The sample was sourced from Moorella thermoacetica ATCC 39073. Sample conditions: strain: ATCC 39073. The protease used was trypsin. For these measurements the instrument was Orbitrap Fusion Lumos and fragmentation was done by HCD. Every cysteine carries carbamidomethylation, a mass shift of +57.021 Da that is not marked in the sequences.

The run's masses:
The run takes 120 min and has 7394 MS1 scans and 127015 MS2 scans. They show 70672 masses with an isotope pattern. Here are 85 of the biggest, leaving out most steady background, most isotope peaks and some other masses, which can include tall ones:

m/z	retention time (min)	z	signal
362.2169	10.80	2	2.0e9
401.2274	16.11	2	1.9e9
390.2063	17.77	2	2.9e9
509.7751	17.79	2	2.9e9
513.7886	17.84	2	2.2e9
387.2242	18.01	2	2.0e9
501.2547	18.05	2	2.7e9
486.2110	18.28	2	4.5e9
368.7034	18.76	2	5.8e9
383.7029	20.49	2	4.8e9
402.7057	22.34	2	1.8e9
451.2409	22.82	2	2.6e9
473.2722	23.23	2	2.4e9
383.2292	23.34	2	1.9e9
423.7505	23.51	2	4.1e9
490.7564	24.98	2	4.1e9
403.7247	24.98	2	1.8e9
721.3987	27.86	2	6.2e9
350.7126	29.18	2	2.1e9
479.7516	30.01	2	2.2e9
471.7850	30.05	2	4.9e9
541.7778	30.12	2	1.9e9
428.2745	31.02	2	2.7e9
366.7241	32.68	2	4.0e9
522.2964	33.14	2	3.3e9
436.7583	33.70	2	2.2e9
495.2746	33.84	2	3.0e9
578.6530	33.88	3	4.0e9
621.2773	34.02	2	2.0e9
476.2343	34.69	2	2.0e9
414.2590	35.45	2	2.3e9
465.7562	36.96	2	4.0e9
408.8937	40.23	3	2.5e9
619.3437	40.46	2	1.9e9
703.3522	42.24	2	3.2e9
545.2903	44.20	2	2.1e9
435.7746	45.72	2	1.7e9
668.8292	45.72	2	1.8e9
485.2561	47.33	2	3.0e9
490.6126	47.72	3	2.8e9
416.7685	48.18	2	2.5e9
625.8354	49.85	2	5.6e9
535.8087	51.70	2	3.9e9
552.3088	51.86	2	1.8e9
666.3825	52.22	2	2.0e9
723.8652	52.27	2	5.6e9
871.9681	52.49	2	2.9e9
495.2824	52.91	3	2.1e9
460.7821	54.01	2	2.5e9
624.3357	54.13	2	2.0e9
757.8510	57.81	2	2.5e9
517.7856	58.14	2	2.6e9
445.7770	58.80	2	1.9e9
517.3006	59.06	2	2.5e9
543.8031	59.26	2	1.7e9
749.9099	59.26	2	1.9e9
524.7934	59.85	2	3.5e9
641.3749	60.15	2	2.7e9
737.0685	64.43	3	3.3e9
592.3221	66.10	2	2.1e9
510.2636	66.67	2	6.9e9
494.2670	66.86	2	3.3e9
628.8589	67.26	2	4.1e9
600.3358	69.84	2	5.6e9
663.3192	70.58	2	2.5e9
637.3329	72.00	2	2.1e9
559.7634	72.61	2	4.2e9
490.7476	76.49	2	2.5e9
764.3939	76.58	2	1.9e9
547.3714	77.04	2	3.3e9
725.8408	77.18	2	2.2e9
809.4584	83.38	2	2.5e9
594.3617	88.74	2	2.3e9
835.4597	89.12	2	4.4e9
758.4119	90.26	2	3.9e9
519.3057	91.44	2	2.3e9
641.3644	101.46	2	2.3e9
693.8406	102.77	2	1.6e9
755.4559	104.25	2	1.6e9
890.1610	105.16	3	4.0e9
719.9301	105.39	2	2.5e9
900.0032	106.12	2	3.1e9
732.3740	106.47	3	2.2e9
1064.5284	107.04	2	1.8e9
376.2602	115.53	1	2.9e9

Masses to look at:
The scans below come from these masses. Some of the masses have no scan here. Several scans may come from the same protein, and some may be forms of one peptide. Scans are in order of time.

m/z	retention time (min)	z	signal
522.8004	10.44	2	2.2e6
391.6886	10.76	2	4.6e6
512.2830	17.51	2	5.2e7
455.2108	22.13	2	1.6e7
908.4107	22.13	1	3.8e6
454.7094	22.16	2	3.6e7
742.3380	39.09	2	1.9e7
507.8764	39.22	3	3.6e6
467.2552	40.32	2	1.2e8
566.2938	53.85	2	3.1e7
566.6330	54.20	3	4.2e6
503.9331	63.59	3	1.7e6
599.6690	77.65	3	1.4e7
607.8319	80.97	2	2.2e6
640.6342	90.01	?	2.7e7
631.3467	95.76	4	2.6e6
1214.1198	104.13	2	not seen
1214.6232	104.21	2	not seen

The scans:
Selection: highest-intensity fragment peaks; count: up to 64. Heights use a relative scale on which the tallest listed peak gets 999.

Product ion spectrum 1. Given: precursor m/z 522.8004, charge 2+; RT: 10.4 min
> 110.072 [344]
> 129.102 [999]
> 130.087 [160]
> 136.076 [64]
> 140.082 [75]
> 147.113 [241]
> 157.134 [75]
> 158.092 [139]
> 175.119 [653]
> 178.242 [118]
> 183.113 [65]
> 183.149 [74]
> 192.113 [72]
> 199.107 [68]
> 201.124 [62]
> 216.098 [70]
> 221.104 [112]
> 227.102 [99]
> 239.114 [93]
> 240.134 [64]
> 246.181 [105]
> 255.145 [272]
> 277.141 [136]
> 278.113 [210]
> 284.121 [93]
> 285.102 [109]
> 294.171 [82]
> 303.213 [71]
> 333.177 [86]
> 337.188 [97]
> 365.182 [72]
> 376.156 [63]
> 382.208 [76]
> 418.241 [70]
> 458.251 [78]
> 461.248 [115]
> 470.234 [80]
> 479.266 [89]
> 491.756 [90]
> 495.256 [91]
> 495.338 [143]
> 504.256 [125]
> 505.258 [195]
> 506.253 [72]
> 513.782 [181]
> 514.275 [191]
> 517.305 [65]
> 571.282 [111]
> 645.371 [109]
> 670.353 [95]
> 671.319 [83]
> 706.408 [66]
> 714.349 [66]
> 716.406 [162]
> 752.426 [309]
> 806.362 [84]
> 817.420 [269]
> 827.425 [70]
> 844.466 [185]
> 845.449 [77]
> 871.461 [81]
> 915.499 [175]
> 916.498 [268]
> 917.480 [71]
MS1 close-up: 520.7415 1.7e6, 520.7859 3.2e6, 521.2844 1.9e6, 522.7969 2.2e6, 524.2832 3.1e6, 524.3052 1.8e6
Fragment ions:
* 147.113 = y1 +K
* 333.177 = y3 +GE
* 470.234 = y4 +H
* 571.282 = y5 +T
* 670.353 = y6 +V
* 817.420 = y7 +F
* 916.498 = y8 +V
* 129.102 = y1-18
* 130.087 = y1-17
* 277.141 = y5-18(2+)
* 110.072 = imm(H)
Sequence: KVFVTHGEK, 0.90
From: RNA-metabolising metallo-beta-lactamase (Moth_1187, Q2RJ88)

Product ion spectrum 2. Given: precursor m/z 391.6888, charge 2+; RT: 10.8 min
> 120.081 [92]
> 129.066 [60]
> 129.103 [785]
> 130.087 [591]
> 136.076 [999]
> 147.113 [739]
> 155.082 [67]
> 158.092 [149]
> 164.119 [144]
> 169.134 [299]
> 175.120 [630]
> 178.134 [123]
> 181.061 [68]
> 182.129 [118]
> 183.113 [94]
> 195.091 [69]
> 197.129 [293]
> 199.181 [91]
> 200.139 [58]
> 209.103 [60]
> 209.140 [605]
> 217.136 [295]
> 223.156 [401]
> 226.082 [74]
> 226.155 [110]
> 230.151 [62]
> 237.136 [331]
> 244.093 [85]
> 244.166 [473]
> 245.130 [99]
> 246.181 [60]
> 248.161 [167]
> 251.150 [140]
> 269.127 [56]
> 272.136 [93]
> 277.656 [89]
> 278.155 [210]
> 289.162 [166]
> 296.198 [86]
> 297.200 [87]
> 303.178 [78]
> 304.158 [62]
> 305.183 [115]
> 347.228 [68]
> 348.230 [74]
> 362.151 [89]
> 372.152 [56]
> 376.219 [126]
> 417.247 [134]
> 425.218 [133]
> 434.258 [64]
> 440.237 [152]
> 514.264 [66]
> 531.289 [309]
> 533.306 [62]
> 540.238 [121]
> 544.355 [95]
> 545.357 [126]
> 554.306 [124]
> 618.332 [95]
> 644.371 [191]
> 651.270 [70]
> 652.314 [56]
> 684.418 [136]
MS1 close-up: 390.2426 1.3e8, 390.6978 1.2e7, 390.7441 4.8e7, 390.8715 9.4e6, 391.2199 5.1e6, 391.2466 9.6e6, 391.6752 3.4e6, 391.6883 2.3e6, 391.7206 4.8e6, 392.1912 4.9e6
Fragment ions:
* 147.113 = y1 +K
* 248.161 = y2 +T
* 305.183 = y3 +G
* 376.219 = y4 +A
* 244.093 = b2 +QD
* 129.103 = y1-18
* 130.087 = y1-17
* 230.151 = y2-18
* 226.082 = b2-18
* 136.076 = imm(Y)
Sequence: QDYAGTK, 0.99
From: RNA-metabolising metallo-beta-lactamase (Moth_1187, Q2RJ88)

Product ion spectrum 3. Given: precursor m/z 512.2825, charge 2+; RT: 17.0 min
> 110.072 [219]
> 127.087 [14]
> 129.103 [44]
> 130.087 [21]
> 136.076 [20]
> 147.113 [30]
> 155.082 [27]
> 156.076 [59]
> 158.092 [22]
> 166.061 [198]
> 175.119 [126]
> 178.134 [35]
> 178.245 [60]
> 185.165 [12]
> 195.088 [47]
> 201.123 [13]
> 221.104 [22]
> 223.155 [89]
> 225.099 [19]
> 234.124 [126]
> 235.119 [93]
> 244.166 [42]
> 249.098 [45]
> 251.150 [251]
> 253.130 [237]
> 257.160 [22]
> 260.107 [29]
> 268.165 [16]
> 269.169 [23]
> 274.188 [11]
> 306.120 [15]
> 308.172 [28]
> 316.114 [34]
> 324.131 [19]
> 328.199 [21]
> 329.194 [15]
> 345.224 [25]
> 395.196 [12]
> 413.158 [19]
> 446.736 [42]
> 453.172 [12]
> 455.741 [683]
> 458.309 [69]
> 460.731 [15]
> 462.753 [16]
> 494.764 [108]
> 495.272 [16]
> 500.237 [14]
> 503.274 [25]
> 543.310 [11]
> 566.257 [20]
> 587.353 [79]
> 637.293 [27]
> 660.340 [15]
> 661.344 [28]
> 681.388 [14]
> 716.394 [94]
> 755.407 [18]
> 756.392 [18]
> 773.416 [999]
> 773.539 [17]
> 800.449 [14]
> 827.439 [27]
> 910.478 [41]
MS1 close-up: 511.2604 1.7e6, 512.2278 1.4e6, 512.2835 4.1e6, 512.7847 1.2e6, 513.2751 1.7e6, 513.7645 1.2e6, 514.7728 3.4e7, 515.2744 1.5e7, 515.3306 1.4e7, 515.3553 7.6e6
Fragment ions:
* 175.119 = y1 +R
* 274.188 = y2 +V
* 345.224 = y3 +A
* 458.309 = y4 +I
* 587.353 = y5 +E
* 716.394 = y6 +E
* 773.416 = y7 +G
* 910.478 = y8 +H
* 455.741 = y8(2+)
* 251.150 = b2 +IH
* 308.172 = b3 +G
* 566.257 = b5 +EE
* 158.092 = y1-17
* 257.160 = y2-17
* 328.199 = y3-17
* 755.407 = y7-18
* 756.392 = y7-17
* 446.736 = y8-18(2+)
* 223.155 = a2
* 503.274 = p-18(2+)
* 195.088 = internal-HG
* 306.120 = internal-HGE-18
* 316.114 = internal-GEE
* 324.131 = internal-HGE
* 453.172 = internal-HGEE
* 110.072 = imm(H)
Sequence: IHGEEIAVR, 0.99
From: RNA-metabolising metallo-beta-lactamase (Moth_1187, Q2RJ88)

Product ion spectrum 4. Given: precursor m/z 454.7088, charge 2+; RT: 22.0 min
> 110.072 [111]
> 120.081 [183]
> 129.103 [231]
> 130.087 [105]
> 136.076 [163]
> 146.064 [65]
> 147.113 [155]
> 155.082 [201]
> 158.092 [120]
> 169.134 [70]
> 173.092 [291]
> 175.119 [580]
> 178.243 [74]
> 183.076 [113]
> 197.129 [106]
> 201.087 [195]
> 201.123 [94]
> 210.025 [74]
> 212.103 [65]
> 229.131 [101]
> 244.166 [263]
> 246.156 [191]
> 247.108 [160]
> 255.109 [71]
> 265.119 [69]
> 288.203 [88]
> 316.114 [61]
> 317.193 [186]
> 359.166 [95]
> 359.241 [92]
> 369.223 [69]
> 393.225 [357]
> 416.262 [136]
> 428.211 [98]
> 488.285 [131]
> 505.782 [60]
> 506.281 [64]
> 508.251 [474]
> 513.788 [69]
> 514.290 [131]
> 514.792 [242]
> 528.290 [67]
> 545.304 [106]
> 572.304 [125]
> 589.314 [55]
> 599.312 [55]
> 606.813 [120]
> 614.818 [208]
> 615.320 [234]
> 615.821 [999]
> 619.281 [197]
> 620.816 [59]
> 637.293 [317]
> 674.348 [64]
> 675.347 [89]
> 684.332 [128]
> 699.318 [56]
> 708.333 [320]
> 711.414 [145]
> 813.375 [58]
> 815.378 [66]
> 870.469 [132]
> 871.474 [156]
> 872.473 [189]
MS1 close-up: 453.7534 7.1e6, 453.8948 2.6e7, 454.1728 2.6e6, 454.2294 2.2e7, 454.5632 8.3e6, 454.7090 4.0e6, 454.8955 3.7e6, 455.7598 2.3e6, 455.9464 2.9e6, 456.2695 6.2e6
Fragment ions:
* 175.119 = y1 +R
* 246.156 = y2 +A
* 393.225 = y3 +F
* 508.251 = y4 +D
* 637.293 = y5 +E
* 708.333 = y6 +A
* 201.087 = b2 +EA
* 158.092 = y1-17
* 229.131 = y2-17
* 619.281 = y5-18
* 183.076 = b2-18
* 173.092 = a2
* 316.114 = internal-AED
* 120.081 = imm(F)
Sequence: EAAEDFAR, 0.99
From: RNA-metabolising metallo-beta-lactamase (Moth_1187, Q2RJ88)

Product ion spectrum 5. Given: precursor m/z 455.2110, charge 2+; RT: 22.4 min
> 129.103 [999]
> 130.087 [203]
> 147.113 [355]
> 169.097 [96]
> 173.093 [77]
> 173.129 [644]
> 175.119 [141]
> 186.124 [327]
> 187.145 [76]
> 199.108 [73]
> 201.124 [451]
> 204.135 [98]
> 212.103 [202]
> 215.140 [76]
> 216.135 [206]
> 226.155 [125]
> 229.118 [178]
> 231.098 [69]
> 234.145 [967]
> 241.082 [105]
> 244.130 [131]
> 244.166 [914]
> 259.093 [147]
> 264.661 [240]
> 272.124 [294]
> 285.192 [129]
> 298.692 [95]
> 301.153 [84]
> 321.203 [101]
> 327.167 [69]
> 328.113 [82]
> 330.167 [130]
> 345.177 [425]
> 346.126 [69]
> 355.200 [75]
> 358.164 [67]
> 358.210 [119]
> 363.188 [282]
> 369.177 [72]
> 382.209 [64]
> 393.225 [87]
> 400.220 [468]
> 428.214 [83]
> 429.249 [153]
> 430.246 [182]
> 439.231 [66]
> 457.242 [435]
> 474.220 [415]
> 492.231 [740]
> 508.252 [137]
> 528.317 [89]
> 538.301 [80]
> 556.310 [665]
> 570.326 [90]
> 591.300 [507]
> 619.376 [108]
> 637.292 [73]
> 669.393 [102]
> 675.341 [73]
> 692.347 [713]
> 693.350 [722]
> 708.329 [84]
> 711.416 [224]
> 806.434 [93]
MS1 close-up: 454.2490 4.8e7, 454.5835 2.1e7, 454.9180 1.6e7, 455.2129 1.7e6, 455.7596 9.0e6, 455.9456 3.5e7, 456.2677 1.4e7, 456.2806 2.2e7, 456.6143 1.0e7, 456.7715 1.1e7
Fragment ions:
* 175.119 = y1 +R
* 393.225 = y3 +FA
* 508.252 = y4 +D
* 637.292 = y5 +E
* 708.329 = y6 +A
* 272.124 = b3 +EAA
* 173.093 = a2
* 244.130 = a3
Sequence: EAAEDFAR as its M+1 isotope, 0.75
From: RNA-metabolising metallo-beta-lactamase (Moth_1187, Q2RJ88), if the peptide is right

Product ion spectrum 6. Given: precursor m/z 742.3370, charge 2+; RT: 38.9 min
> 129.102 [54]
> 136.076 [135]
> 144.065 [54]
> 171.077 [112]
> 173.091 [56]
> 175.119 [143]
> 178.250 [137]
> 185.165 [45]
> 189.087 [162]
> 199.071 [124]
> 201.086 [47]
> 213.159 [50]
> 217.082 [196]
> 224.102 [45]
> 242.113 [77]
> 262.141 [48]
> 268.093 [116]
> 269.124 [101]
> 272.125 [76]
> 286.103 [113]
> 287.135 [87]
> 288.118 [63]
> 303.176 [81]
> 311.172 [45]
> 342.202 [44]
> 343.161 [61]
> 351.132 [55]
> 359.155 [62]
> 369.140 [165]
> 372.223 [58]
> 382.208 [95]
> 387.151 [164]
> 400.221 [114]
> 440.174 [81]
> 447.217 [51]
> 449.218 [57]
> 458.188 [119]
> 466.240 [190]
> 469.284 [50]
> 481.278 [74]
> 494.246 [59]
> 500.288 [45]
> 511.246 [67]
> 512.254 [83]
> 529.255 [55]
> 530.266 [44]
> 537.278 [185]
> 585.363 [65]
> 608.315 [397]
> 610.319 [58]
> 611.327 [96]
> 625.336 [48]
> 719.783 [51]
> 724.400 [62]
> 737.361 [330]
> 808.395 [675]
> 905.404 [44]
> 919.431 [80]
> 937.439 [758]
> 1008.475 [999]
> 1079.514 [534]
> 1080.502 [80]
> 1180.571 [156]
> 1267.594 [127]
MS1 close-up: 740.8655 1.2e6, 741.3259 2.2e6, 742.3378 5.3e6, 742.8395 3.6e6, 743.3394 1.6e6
Fragment ions:
* 175.119 = y1 +R
* 303.176 = y2 +Q
* 466.240 = y3 +Y
* 537.278 = y4 +A
* 608.315 = y5 +A
* 737.361 = y6 +E
* 808.395 = y7 +A
* 937.439 = y8 +E
* 1008.475 = y9 +A
* 1079.514 = y10 +A
* 1180.571 = y11 +T
* 1267.594 = y12 +S
* 217.082 = b2 +DT
* 449.218 = y3-17
* 919.431 = y8-18
* 199.071 = b2-18
* 286.103 = b3-18
* 387.151 = b4-18
* 458.188 = b5-18
* 189.087 = a2
* 173.091 = internal-TA
* 201.086 = internal-AE
* 272.125 = internal-AAE
* 343.161 = internal-AAEA
* 136.076 = imm(Y)
Sequence: DTSTAAEAEAAYQR, 0.99
From: RNA-metabolising metallo-beta-lactamase (Moth_1187, Q2RJ88)

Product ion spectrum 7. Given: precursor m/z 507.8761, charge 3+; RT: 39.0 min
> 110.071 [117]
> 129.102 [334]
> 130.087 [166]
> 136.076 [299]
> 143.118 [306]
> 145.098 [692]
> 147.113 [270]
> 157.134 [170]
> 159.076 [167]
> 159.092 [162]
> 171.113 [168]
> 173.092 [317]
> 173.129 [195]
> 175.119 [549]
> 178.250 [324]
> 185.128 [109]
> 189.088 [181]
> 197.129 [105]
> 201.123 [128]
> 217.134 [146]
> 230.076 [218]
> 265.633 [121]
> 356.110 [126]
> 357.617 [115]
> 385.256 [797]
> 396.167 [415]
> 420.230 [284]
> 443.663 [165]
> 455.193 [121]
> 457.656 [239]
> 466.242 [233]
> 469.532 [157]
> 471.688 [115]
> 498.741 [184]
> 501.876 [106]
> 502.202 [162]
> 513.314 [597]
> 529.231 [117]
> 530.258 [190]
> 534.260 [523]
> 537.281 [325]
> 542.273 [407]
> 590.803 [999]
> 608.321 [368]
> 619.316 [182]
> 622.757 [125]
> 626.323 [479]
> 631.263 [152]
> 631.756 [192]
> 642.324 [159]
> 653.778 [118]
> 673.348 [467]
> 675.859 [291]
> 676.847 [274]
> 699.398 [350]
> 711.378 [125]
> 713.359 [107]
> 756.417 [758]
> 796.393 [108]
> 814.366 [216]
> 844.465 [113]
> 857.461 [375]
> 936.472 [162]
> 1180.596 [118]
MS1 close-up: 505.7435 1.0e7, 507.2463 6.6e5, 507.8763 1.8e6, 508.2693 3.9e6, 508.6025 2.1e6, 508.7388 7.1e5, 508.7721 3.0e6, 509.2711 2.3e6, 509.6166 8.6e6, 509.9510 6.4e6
Fragment ions:
* 175.119 = y1 +R
* 466.242 = y3 +YQ
* 537.281 = y4 +A
* 608.321 = y5 +A
* 469.532 = y13(3+)
* 529.231 = b6-18
* 189.088 = a2
* 501.876 = p-18(3+)
* 502.202 = p-17(3+)
* 136.076 = imm(Y)
Sequence: DTSTAAEAEAAYQR plus a calcium ion in place of two protons (+37.947 Da), site not determined, 0.40
From: RNA-metabolising metallo-beta-lactamase (Moth_1187, Q2RJ88), if the peptide is right

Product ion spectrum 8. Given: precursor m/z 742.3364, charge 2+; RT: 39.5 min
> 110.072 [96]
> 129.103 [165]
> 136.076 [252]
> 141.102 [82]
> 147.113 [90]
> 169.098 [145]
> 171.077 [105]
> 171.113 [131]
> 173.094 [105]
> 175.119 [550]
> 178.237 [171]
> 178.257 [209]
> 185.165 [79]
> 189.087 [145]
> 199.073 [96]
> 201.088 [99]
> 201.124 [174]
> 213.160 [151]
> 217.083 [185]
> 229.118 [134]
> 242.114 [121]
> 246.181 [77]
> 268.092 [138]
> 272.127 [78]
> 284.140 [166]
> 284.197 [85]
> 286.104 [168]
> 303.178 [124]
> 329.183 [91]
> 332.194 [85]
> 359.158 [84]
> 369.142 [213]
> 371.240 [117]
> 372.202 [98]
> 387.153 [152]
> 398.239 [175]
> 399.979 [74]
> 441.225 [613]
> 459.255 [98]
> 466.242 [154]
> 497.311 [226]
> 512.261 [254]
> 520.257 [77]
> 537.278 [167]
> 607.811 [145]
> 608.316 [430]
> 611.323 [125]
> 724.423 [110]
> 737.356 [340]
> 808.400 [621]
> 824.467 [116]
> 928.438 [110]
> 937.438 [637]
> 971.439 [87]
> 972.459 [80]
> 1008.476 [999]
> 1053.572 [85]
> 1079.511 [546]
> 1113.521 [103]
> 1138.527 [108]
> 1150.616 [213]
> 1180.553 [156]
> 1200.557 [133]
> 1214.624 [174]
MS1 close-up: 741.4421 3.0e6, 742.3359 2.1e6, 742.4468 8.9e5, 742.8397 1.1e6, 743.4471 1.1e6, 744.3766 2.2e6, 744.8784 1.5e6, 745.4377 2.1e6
The same precursor as scan 6. The peaks in common include that scan's y4, y5, y6, y7, y8, y9, y10 and y11.
Fragment ions:
* 175.119 = y1 +R
* 303.178 = y2 +Q
* 466.242 = y3 +Y
* 537.278 = y4 +A
* 608.316 = y5 +A
* 737.356 = y6 +E
* 808.400 = y7 +A
* 937.438 = y8 +E
* 1008.476 = y9 +A
* 1079.511 = y10 +A
* 1180.553 = y11 +T
* 217.083 = b2 +DT
* 520.257 = y4-17
* 199.073 = b2-18
* 286.104 = b3-18
* 387.153 = b4-18
* 189.087 = a2
* 173.094 = internal-TA
* 201.088 = internal-AE
* 272.127 = internal-AAE
* 136.076 = imm(Y)
Sequence: DTSTAAEAEAAYQR, 0.99
From: RNA-metabolising metallo-beta-lactamase (Moth_1187, Q2RJ88)

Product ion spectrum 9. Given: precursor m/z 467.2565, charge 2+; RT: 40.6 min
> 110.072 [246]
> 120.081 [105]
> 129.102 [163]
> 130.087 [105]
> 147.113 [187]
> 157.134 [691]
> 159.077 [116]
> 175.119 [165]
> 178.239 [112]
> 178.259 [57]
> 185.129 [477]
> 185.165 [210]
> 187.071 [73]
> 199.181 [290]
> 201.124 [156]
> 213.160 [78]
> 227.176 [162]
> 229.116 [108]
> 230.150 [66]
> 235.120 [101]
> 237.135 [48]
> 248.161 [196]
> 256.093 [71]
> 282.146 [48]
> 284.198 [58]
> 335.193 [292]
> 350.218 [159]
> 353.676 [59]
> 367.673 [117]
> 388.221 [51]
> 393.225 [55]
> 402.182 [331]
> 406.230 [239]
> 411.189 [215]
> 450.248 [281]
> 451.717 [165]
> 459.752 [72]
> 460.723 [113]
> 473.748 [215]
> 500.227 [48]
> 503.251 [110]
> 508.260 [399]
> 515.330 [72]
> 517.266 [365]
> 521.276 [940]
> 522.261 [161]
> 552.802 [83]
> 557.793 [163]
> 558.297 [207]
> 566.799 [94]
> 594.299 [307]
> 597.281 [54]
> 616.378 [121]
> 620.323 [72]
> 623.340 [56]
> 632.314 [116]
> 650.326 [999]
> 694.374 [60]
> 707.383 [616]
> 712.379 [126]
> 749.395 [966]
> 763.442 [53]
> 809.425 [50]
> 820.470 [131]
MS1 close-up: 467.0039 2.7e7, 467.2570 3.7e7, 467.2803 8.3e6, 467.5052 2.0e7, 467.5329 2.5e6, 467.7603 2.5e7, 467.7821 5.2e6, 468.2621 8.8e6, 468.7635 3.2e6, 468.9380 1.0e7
Fragment ions:
* 175.119 = y1 +R
* 393.225 = y3 +FA
* 450.248 = y4 +G
* 650.326 = y6 +EA
* 749.395 = y7 +V
* 185.129 = b2 +AL
* 284.198 = b3 +V
* 632.314 = y6-18
* 157.134 = a2
* 120.081 = imm(F)
Sequence: ALVEAGFAR, 0.90
From: RNA-metabolising metallo-beta-lactamase (Moth_1187, Q2RJ88)

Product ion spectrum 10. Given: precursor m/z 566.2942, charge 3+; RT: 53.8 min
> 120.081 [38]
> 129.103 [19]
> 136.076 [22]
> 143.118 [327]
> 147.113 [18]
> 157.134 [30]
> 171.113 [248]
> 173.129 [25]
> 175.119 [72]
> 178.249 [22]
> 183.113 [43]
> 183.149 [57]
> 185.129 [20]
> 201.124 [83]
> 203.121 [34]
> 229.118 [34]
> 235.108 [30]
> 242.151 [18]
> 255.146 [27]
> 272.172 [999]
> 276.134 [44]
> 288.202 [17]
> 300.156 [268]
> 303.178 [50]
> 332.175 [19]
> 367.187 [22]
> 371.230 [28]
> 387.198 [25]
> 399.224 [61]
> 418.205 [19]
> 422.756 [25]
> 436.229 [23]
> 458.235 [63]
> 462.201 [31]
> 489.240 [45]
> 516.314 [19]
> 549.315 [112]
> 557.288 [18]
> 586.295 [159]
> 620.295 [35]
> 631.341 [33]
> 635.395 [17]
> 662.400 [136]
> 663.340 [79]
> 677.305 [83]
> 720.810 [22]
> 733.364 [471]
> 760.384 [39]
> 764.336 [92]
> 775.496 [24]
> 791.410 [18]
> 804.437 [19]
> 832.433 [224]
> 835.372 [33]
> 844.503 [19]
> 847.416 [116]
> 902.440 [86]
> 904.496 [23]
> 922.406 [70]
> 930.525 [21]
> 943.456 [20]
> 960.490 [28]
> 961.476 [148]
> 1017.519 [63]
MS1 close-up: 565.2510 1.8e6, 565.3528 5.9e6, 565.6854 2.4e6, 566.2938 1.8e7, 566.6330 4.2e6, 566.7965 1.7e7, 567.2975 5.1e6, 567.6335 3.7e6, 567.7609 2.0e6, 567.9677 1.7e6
Fragment ions:
* 175.119 = y1 +R
* 303.178 = y3 +AG
* 418.205 = y4 +D
* 489.240 = y5 +A
* 677.305 = y7 +GM
* 764.336 = y8 +S
* 835.372 = y9 +A
* 922.406 = y10 +S
* 436.229 = b5
* 549.315 = b6 +I
* 662.400 = b7 +I
* 844.503 = b9-18
* 422.756 = b9-18(2+)
* 242.151 = internal-GAI
Sequence: IHGGAIIISASGMADAGR, 0.90
From: RNA-metabolising metallo-beta-lactamase (Moth_1187, Q2RJ88)
Likely co-fragmented peptide: GLEVFQADPR/2 at m/z 566.30, with b2 171.113, y2 272.172, b3 300.156, y3 387.198, b4 399.224, y4 458.235, y5 586.295, y6 733.364, y7 832.433, y8 961.476

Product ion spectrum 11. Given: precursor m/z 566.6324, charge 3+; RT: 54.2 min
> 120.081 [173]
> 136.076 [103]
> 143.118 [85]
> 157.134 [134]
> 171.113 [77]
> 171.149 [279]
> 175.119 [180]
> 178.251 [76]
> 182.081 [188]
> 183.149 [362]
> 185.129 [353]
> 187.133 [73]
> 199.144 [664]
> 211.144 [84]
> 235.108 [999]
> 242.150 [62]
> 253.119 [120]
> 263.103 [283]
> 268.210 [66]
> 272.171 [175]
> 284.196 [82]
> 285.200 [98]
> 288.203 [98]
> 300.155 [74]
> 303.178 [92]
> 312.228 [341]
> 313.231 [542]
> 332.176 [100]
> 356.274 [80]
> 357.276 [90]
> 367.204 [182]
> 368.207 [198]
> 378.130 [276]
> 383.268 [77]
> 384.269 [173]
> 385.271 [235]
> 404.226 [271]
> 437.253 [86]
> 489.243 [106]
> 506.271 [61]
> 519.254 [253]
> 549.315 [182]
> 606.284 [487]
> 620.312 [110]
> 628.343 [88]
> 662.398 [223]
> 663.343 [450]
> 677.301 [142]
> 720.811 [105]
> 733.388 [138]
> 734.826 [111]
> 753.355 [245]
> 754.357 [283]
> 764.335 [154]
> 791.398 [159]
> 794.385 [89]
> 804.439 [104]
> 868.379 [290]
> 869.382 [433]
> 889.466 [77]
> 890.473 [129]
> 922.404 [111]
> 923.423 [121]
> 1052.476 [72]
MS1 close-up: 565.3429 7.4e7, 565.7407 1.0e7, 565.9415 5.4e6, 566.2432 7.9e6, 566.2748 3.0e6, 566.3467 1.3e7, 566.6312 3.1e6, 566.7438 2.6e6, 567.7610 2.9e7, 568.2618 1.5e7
Fragment ions:
* 175.119 = y1 +R
* 303.178 = y3 +AG
* 489.243 = y5 +AD
* 677.301 = y7 +GM
* 764.335 = y8 +S
* 922.404 = y10 +SA
* 549.315 = b6
* 662.398 = b7 +I
Sequence: IHGGAIIISASGMADAGR as its M+1 isotope, 0.90
From: RNA-metabolising metallo-beta-lactamase (Moth_1187, Q2RJ88)

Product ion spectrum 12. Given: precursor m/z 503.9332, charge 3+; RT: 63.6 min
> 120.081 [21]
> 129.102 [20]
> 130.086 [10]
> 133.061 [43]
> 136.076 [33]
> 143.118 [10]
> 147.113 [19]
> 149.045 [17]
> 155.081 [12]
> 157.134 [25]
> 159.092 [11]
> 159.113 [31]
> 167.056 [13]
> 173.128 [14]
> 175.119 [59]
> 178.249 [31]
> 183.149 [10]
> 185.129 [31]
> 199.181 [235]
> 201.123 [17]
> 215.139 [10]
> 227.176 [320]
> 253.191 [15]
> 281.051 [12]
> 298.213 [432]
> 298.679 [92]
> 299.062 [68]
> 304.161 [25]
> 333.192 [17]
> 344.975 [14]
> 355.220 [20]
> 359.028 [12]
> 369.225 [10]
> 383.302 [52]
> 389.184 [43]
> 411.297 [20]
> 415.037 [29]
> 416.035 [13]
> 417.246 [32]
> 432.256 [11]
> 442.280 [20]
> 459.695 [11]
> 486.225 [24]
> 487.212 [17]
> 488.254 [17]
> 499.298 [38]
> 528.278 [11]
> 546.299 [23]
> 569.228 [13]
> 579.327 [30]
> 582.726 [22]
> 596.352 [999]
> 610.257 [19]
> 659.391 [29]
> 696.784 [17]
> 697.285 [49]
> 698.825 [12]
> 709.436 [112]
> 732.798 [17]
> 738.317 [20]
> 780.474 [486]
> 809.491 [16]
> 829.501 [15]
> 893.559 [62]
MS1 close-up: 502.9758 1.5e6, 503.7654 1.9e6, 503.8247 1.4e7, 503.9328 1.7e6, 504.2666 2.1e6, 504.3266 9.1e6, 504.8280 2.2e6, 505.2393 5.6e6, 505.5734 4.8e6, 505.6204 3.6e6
Fragment ions:
* 147.113 = y1 +K
* 432.256 = y3 +WV
* 546.299 = y4 +N
* 659.391 = y5 +L
* 829.501 = y7 +GL
* 610.257 = b6
* 738.317 = b8 +AG
* 129.102 = y1-18
* 130.086 = y1-17
* 159.092 = imm(W)
Sequence: SAHADQAGLLNWVK, 0.85
From: RNA-metabolising metallo-beta-lactamase (Moth_1187, Q2RJ88)

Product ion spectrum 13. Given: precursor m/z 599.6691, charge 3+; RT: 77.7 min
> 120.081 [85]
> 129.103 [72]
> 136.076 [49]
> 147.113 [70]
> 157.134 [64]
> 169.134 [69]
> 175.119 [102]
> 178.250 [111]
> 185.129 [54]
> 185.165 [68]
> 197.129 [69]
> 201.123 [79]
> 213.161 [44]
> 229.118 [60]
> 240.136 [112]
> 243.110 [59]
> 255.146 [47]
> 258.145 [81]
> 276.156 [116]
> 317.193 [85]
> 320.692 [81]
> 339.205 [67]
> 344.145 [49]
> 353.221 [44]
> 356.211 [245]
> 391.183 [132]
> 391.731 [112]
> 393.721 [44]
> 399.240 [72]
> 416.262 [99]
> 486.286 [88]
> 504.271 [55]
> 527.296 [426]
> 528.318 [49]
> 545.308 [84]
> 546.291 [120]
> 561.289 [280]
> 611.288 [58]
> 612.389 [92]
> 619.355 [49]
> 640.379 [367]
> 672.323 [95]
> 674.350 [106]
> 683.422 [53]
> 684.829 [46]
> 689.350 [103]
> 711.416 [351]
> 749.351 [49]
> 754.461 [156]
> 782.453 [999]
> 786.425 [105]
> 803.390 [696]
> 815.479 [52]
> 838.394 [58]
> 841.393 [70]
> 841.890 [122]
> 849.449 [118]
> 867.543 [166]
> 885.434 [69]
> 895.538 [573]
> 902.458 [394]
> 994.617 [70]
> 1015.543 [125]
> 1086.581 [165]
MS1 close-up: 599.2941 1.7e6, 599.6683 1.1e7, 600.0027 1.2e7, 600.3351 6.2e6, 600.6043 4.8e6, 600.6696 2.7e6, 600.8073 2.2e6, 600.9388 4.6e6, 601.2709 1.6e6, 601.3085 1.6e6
Fragment ions:
* 147.113 = y1 +K
* 276.156 = y2 +E
* 391.183 = y3 +D
* 504.271 = y4 +L
* 561.289 = y5 +G
* 689.350 = y6 +Q
* 803.390 = y7 +N
* 902.458 = y8 +V
* 1015.543 = y9 +L
* 1086.581 = y10 +A
* 399.240 = b3 +RLE
* 527.296 = b4 +Q
* 640.379 = b5 +I
* 320.692 = b5(2+)
* 711.416 = b6 +A
* 356.211 = b6(2+)
* 782.453 = b7 +A
* 391.731 = b7(2+)
* 895.538 = b8 +L
* 129.103 = y1-18
* 258.145 = y2-18
* 672.323 = y6-17
* 885.434 = y8-17
* 255.146 = b4-18(2+)
* 683.422 = a6
* 754.461 = a7
* 867.543 = a8
* 157.134 = internal-IA-28
* 185.129 = internal-IA
* 185.165 = internal-LV-28
* 201.123 = internal-LD-28
* 213.161 = internal-LV
* 229.118 = internal-LD
* 243.110 = internal-NQ
Sequence: RLEQIAALVNQGLDEK, 0.99
From: RNA-metabolising metallo-beta-lactamase (Moth_1187, Q2RJ88)

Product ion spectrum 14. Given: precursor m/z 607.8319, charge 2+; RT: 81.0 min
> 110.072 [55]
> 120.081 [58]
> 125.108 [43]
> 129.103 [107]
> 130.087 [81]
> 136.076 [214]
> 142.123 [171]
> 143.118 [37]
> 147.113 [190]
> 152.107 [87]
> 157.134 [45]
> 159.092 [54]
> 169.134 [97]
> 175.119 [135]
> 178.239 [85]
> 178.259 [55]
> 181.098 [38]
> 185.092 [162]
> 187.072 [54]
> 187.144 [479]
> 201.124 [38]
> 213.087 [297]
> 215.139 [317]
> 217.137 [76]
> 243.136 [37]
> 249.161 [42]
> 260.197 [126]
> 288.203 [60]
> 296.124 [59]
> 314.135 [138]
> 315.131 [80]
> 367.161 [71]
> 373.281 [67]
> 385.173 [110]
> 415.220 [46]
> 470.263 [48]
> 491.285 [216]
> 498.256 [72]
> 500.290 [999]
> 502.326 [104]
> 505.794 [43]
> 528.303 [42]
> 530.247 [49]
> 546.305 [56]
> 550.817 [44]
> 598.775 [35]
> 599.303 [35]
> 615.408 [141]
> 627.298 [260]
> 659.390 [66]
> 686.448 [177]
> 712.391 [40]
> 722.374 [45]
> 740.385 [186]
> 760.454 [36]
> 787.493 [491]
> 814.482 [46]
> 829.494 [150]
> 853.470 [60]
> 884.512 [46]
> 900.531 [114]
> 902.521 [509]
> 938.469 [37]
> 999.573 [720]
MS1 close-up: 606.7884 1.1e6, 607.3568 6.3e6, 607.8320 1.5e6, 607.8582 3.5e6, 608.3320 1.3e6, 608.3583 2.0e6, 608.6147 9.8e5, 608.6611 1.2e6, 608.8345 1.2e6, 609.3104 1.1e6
Against scan 12, this peptide measures about 295.13 Da lighter. The peaks in common include scan 12's y1, y4, y5 and y7. Shifted by that mass: that scan's b6 to 315.131 (b3 here).
Fragment ions:
* 147.113 = y1 +K
* 546.305 = y4 +NWV
* 659.390 = y5 +L
* 829.494 = y7 +GL
* 900.531 = y8 +A
* 187.072 = b2 +AD
* 315.131 = b3 +Q
* 129.103 = y1-18
* 130.087 = y1-17
* 159.092 = imm(W)
Sequence: ADQAGLLNWVK, 0.90
From: RNA-metabolising metallo-beta-lactamase (Moth_1187, Q2RJ88)

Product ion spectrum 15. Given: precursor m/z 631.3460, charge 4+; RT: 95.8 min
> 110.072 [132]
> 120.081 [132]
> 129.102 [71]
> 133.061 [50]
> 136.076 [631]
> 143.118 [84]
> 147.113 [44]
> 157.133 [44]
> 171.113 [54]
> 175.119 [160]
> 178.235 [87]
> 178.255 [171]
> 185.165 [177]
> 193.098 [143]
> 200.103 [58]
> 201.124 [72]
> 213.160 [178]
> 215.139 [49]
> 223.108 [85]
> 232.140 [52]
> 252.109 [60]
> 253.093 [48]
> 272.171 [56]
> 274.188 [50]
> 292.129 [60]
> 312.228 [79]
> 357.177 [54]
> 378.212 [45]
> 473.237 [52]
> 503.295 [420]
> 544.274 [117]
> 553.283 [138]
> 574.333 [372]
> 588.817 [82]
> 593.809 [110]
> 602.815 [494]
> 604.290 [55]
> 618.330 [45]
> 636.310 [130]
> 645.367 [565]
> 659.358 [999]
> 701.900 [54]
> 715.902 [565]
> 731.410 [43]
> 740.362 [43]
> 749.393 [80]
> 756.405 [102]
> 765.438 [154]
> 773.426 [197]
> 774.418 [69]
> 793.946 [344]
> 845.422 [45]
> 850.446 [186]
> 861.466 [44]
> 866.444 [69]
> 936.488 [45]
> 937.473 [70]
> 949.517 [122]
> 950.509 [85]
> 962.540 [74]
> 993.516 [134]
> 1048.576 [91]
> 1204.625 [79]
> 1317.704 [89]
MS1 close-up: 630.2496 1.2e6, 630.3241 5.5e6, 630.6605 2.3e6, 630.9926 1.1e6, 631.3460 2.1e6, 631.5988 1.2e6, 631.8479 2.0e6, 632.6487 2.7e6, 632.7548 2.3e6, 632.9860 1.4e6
Fragment ions:
* 175.119 = y1 +R
* 232.140 = y2 +G
* 503.295 = y5 +GTL
* 574.333 = y6 +A
* 645.367 = y7 +A
* 773.426 = y8 +Q
* 936.488 = y9 +Y
* 993.516 = y10 +G
* 252.109 = b2 +HN
* 553.283 = b9(2+)
* 1204.625 = b10 +V
* 602.815 = b10(2+)
* 1317.704 = b11 +L
* 659.358 = b11(2+)
* 715.902 = b12(2+) +L
* 765.438 = b13(2+) +V
* 793.946 = b14(2+) +G
* 756.405 = y8-17
* 378.212 = y8-18(2+)
* 544.274 = b9-18(2+)
* 593.809 = b10-18(2+)
* 143.118 = internal-LG-28
* 171.113 = internal-LG
* 185.165 = internal-VL-28
* 200.103 = internal-QA
* 201.124 = internal-TV
* 213.160 = internal-VL
* 215.139 = internal-TL
* 292.129 = internal-YQ
* 110.072 = imm(H)
* 136.076 = imm(Y)
Sequence: HNLWRPEATVLLVGYQAAGTLGR, 0.99
From: RNA-metabolising metallo-beta-lactamase (Moth_1187, Q2RJ88)

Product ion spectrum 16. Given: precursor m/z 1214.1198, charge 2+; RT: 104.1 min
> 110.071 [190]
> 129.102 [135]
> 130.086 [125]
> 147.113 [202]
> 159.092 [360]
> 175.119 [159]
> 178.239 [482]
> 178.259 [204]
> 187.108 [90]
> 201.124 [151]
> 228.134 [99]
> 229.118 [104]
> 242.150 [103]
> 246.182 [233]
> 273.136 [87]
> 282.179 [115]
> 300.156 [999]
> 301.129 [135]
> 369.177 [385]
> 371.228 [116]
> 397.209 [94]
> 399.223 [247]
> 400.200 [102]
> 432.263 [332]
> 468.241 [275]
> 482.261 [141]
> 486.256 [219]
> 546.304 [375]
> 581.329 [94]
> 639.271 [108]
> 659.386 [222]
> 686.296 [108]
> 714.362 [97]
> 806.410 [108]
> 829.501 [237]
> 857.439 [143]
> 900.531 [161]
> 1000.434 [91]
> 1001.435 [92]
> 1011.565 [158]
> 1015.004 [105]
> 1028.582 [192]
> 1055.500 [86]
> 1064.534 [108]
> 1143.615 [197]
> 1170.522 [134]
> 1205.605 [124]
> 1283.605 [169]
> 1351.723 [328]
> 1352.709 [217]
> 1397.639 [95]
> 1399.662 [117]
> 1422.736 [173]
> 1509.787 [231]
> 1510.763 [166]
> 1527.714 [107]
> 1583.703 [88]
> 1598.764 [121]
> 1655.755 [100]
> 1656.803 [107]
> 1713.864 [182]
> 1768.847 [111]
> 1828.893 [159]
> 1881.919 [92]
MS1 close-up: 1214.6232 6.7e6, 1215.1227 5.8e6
Relative to scan 12, this peptide measures about 917.45 Da heavier. Recurring here: scan 12's y1, y3, y4, y5 and y7. Moved by the same mass: scan 12's b6 to 1527.714 (b15 here), b8 to 1655.755 (b17 here).
Fragment ions:
* 147.113 = y1 +K
* 246.182 = y2 +V
* 432.263 = y3 +W
* 546.304 = y4 +N
* 659.386 = y5 +L
* 829.501 = y7 +GL
* 900.531 = y8 +A
* 1028.582 = y9 +Q
* 1143.615 = y10 +D
* 1351.723 = y12 +HA
* 1422.736 = y13 +A
* 1509.787 = y14 +S
* 1713.864 = y16 +GF
* 857.439 = y16(2+)
* 1828.893 = y17 +D
* 1015.004 = y19(2+) +SI
* 1064.534 = y20(2+) +V
* 300.156 = b3 +ADI
* 399.223 = b4 +V
* 486.256 = b5 +S
* 714.362 = b7 +ID
* 1399.662 = b14
* 1527.714 = b15 +Q
* 1598.764 = b16 +A
* 1655.755 = b17 +G
* 1768.847 = b18 +L
* 1881.919 = b19 +L
* 129.102 = y1-18
* 130.086 = y1-17
* 1011.565 = y9-17
* 468.241 = b5-18
* 581.329 = b6-18
* 371.228 = a4
* 1205.605 = p-17(2+)
* 187.108 = internal-VS
* 201.124 = internal-SI
* 228.134 = internal-LN
* 229.118 = internal-DI
* 242.150 = internal-AGL
* 273.136 = internal-NW-28
* 301.129 = internal-NW
* 400.200 = internal-NWV
* 110.071 = imm(H)
* 159.092 = imm(W)
Sequence: ADIVSIDGFSAHADQAGLLNWVK, 0.99
From: RNA-metabolising metallo-beta-lactamase (Moth_1187, Q2RJ88)

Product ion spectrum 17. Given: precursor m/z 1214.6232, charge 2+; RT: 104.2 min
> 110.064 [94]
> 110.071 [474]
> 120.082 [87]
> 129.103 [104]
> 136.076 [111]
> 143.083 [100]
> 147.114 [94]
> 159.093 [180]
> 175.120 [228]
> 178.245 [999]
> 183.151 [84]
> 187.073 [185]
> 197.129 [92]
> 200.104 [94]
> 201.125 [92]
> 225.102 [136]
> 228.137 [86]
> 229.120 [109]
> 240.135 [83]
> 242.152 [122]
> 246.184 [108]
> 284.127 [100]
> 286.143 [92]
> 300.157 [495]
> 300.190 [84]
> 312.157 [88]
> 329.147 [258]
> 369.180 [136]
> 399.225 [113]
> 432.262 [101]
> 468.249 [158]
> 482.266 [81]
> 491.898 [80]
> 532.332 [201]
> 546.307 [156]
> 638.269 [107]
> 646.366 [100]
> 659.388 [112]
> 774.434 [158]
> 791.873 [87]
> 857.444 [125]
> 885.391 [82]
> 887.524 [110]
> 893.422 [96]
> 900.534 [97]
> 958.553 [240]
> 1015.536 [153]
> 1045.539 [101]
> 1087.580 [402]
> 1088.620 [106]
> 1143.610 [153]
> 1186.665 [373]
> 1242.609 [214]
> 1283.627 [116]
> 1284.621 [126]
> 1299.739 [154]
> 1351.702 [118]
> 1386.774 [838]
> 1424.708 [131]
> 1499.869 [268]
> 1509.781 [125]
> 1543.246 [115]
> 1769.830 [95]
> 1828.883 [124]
Fragment ions:
* 147.114 = y1 +K
* 246.184 = y2 +V
* 432.262 = y3 +W
* 546.307 = y4 +N
* 659.388 = y5 +L
* 900.534 = y8 +AGL
* 1143.610 = y10 +DQ
* 1351.702 = y12 +HA
* 1509.781 = y14 +SA
* 857.444 = y16(2+) +GF
* 1828.883 = y17 +D
* 187.073 = b2 +AD
* 300.157 = b3 +I
* 399.225 = b4 +V
* 1284.621 = b13
* 129.103 = y1-18
* 468.249 = b5-18
* 242.152 = internal-AGL
* 286.143 = internal-IDG
* 300.190 = internal-IVS
* 110.071 = imm(H)
* 120.082 = imm(F)
* 159.093 = imm(W)
Sequence: ADIVSIDGFSAHADQAGLLNWVK as its M+1 isotope, 0.99
From: RNA-metabolising metallo-beta-lactamase (Moth_1187, Q2RJ88)

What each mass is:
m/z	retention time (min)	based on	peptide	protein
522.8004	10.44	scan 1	KVFVTHGEK	RNA-metabolising metallo-beta-lactamase (Q2RJ88)
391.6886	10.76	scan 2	QDYAGTK	RNA-metabolising metallo-beta-lactamase (Q2RJ88)
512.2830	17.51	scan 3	IHGEEIAVR	RNA-metabolising metallo-beta-lactamase (Q2RJ88)
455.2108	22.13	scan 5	EAAEDFAR as its M+1 isotope (uncertain)	RNA-metabolising metallo-beta-lactamase (Q2RJ88), if the peptide is right
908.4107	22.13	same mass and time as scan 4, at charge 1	EAAEDFAR	RNA-metabolising metallo-beta-lactamase (Q2RJ88)
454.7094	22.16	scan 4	EAAEDFAR	RNA-metabolising metallo-beta-lactamase (Q2RJ88)
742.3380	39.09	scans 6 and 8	DTSTAAEAEAAYQR	RNA-metabolising metallo-beta-lactamase (Q2RJ88)
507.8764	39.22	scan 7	DTSTAAEAEAAYQR with a calcium ion in place of two protons (+37.947 Da) (unlocalised) (only a guess)	RNA-metabolising metallo-beta-lactamase (Q2RJ88), if the peptide is right
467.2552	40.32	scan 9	ALVEAGFAR	RNA-metabolising metallo-beta-lactamase (Q2RJ88)
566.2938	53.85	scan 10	IHGGAIIISASGMADAGR	RNA-metabolising metallo-beta-lactamase (Q2RJ88)
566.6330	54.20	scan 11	IHGGAIIISASGMADAGR as its M+1 isotope	RNA-metabolising metallo-beta-lactamase (Q2RJ88)
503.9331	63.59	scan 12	SAHADQAGLLNWVK	RNA-metabolising metallo-beta-lactamase (Q2RJ88)
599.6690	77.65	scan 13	RLEQIAALVNQGLDEK	RNA-metabolising metallo-beta-lactamase (Q2RJ88)
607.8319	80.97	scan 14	ADQAGLLNWVK	RNA-metabolising metallo-beta-lactamase (Q2RJ88)
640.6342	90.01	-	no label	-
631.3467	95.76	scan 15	HNLWRPEATVLLVGYQAAGTLGR	RNA-metabolising metallo-beta-lactamase (Q2RJ88)
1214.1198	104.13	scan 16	ADIVSIDGFSAHADQAGLLNWVK	RNA-metabolising metallo-beta-lactamase (Q2RJ88)
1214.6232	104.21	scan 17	ADIVSIDGFSAHADQAGLLNWVK as its M+1 isotope	RNA-metabolising metallo-beta-lactamase (Q2RJ88)

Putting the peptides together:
- Scans 1, 2, 3, 4, 6, 8, 9, 10, 11, 12, 13, 14, 15, 16 and 17: 12 peptides of RNA-metabolising metallo-beta-lactamase (Moth_1187, Q2RJ88). These scans cover residues 332-349, 356-378, 389-420, 428-444, 482-495, 502-517 and 519-534 of its 536 residues. Scans 5 and 7 may belong here too.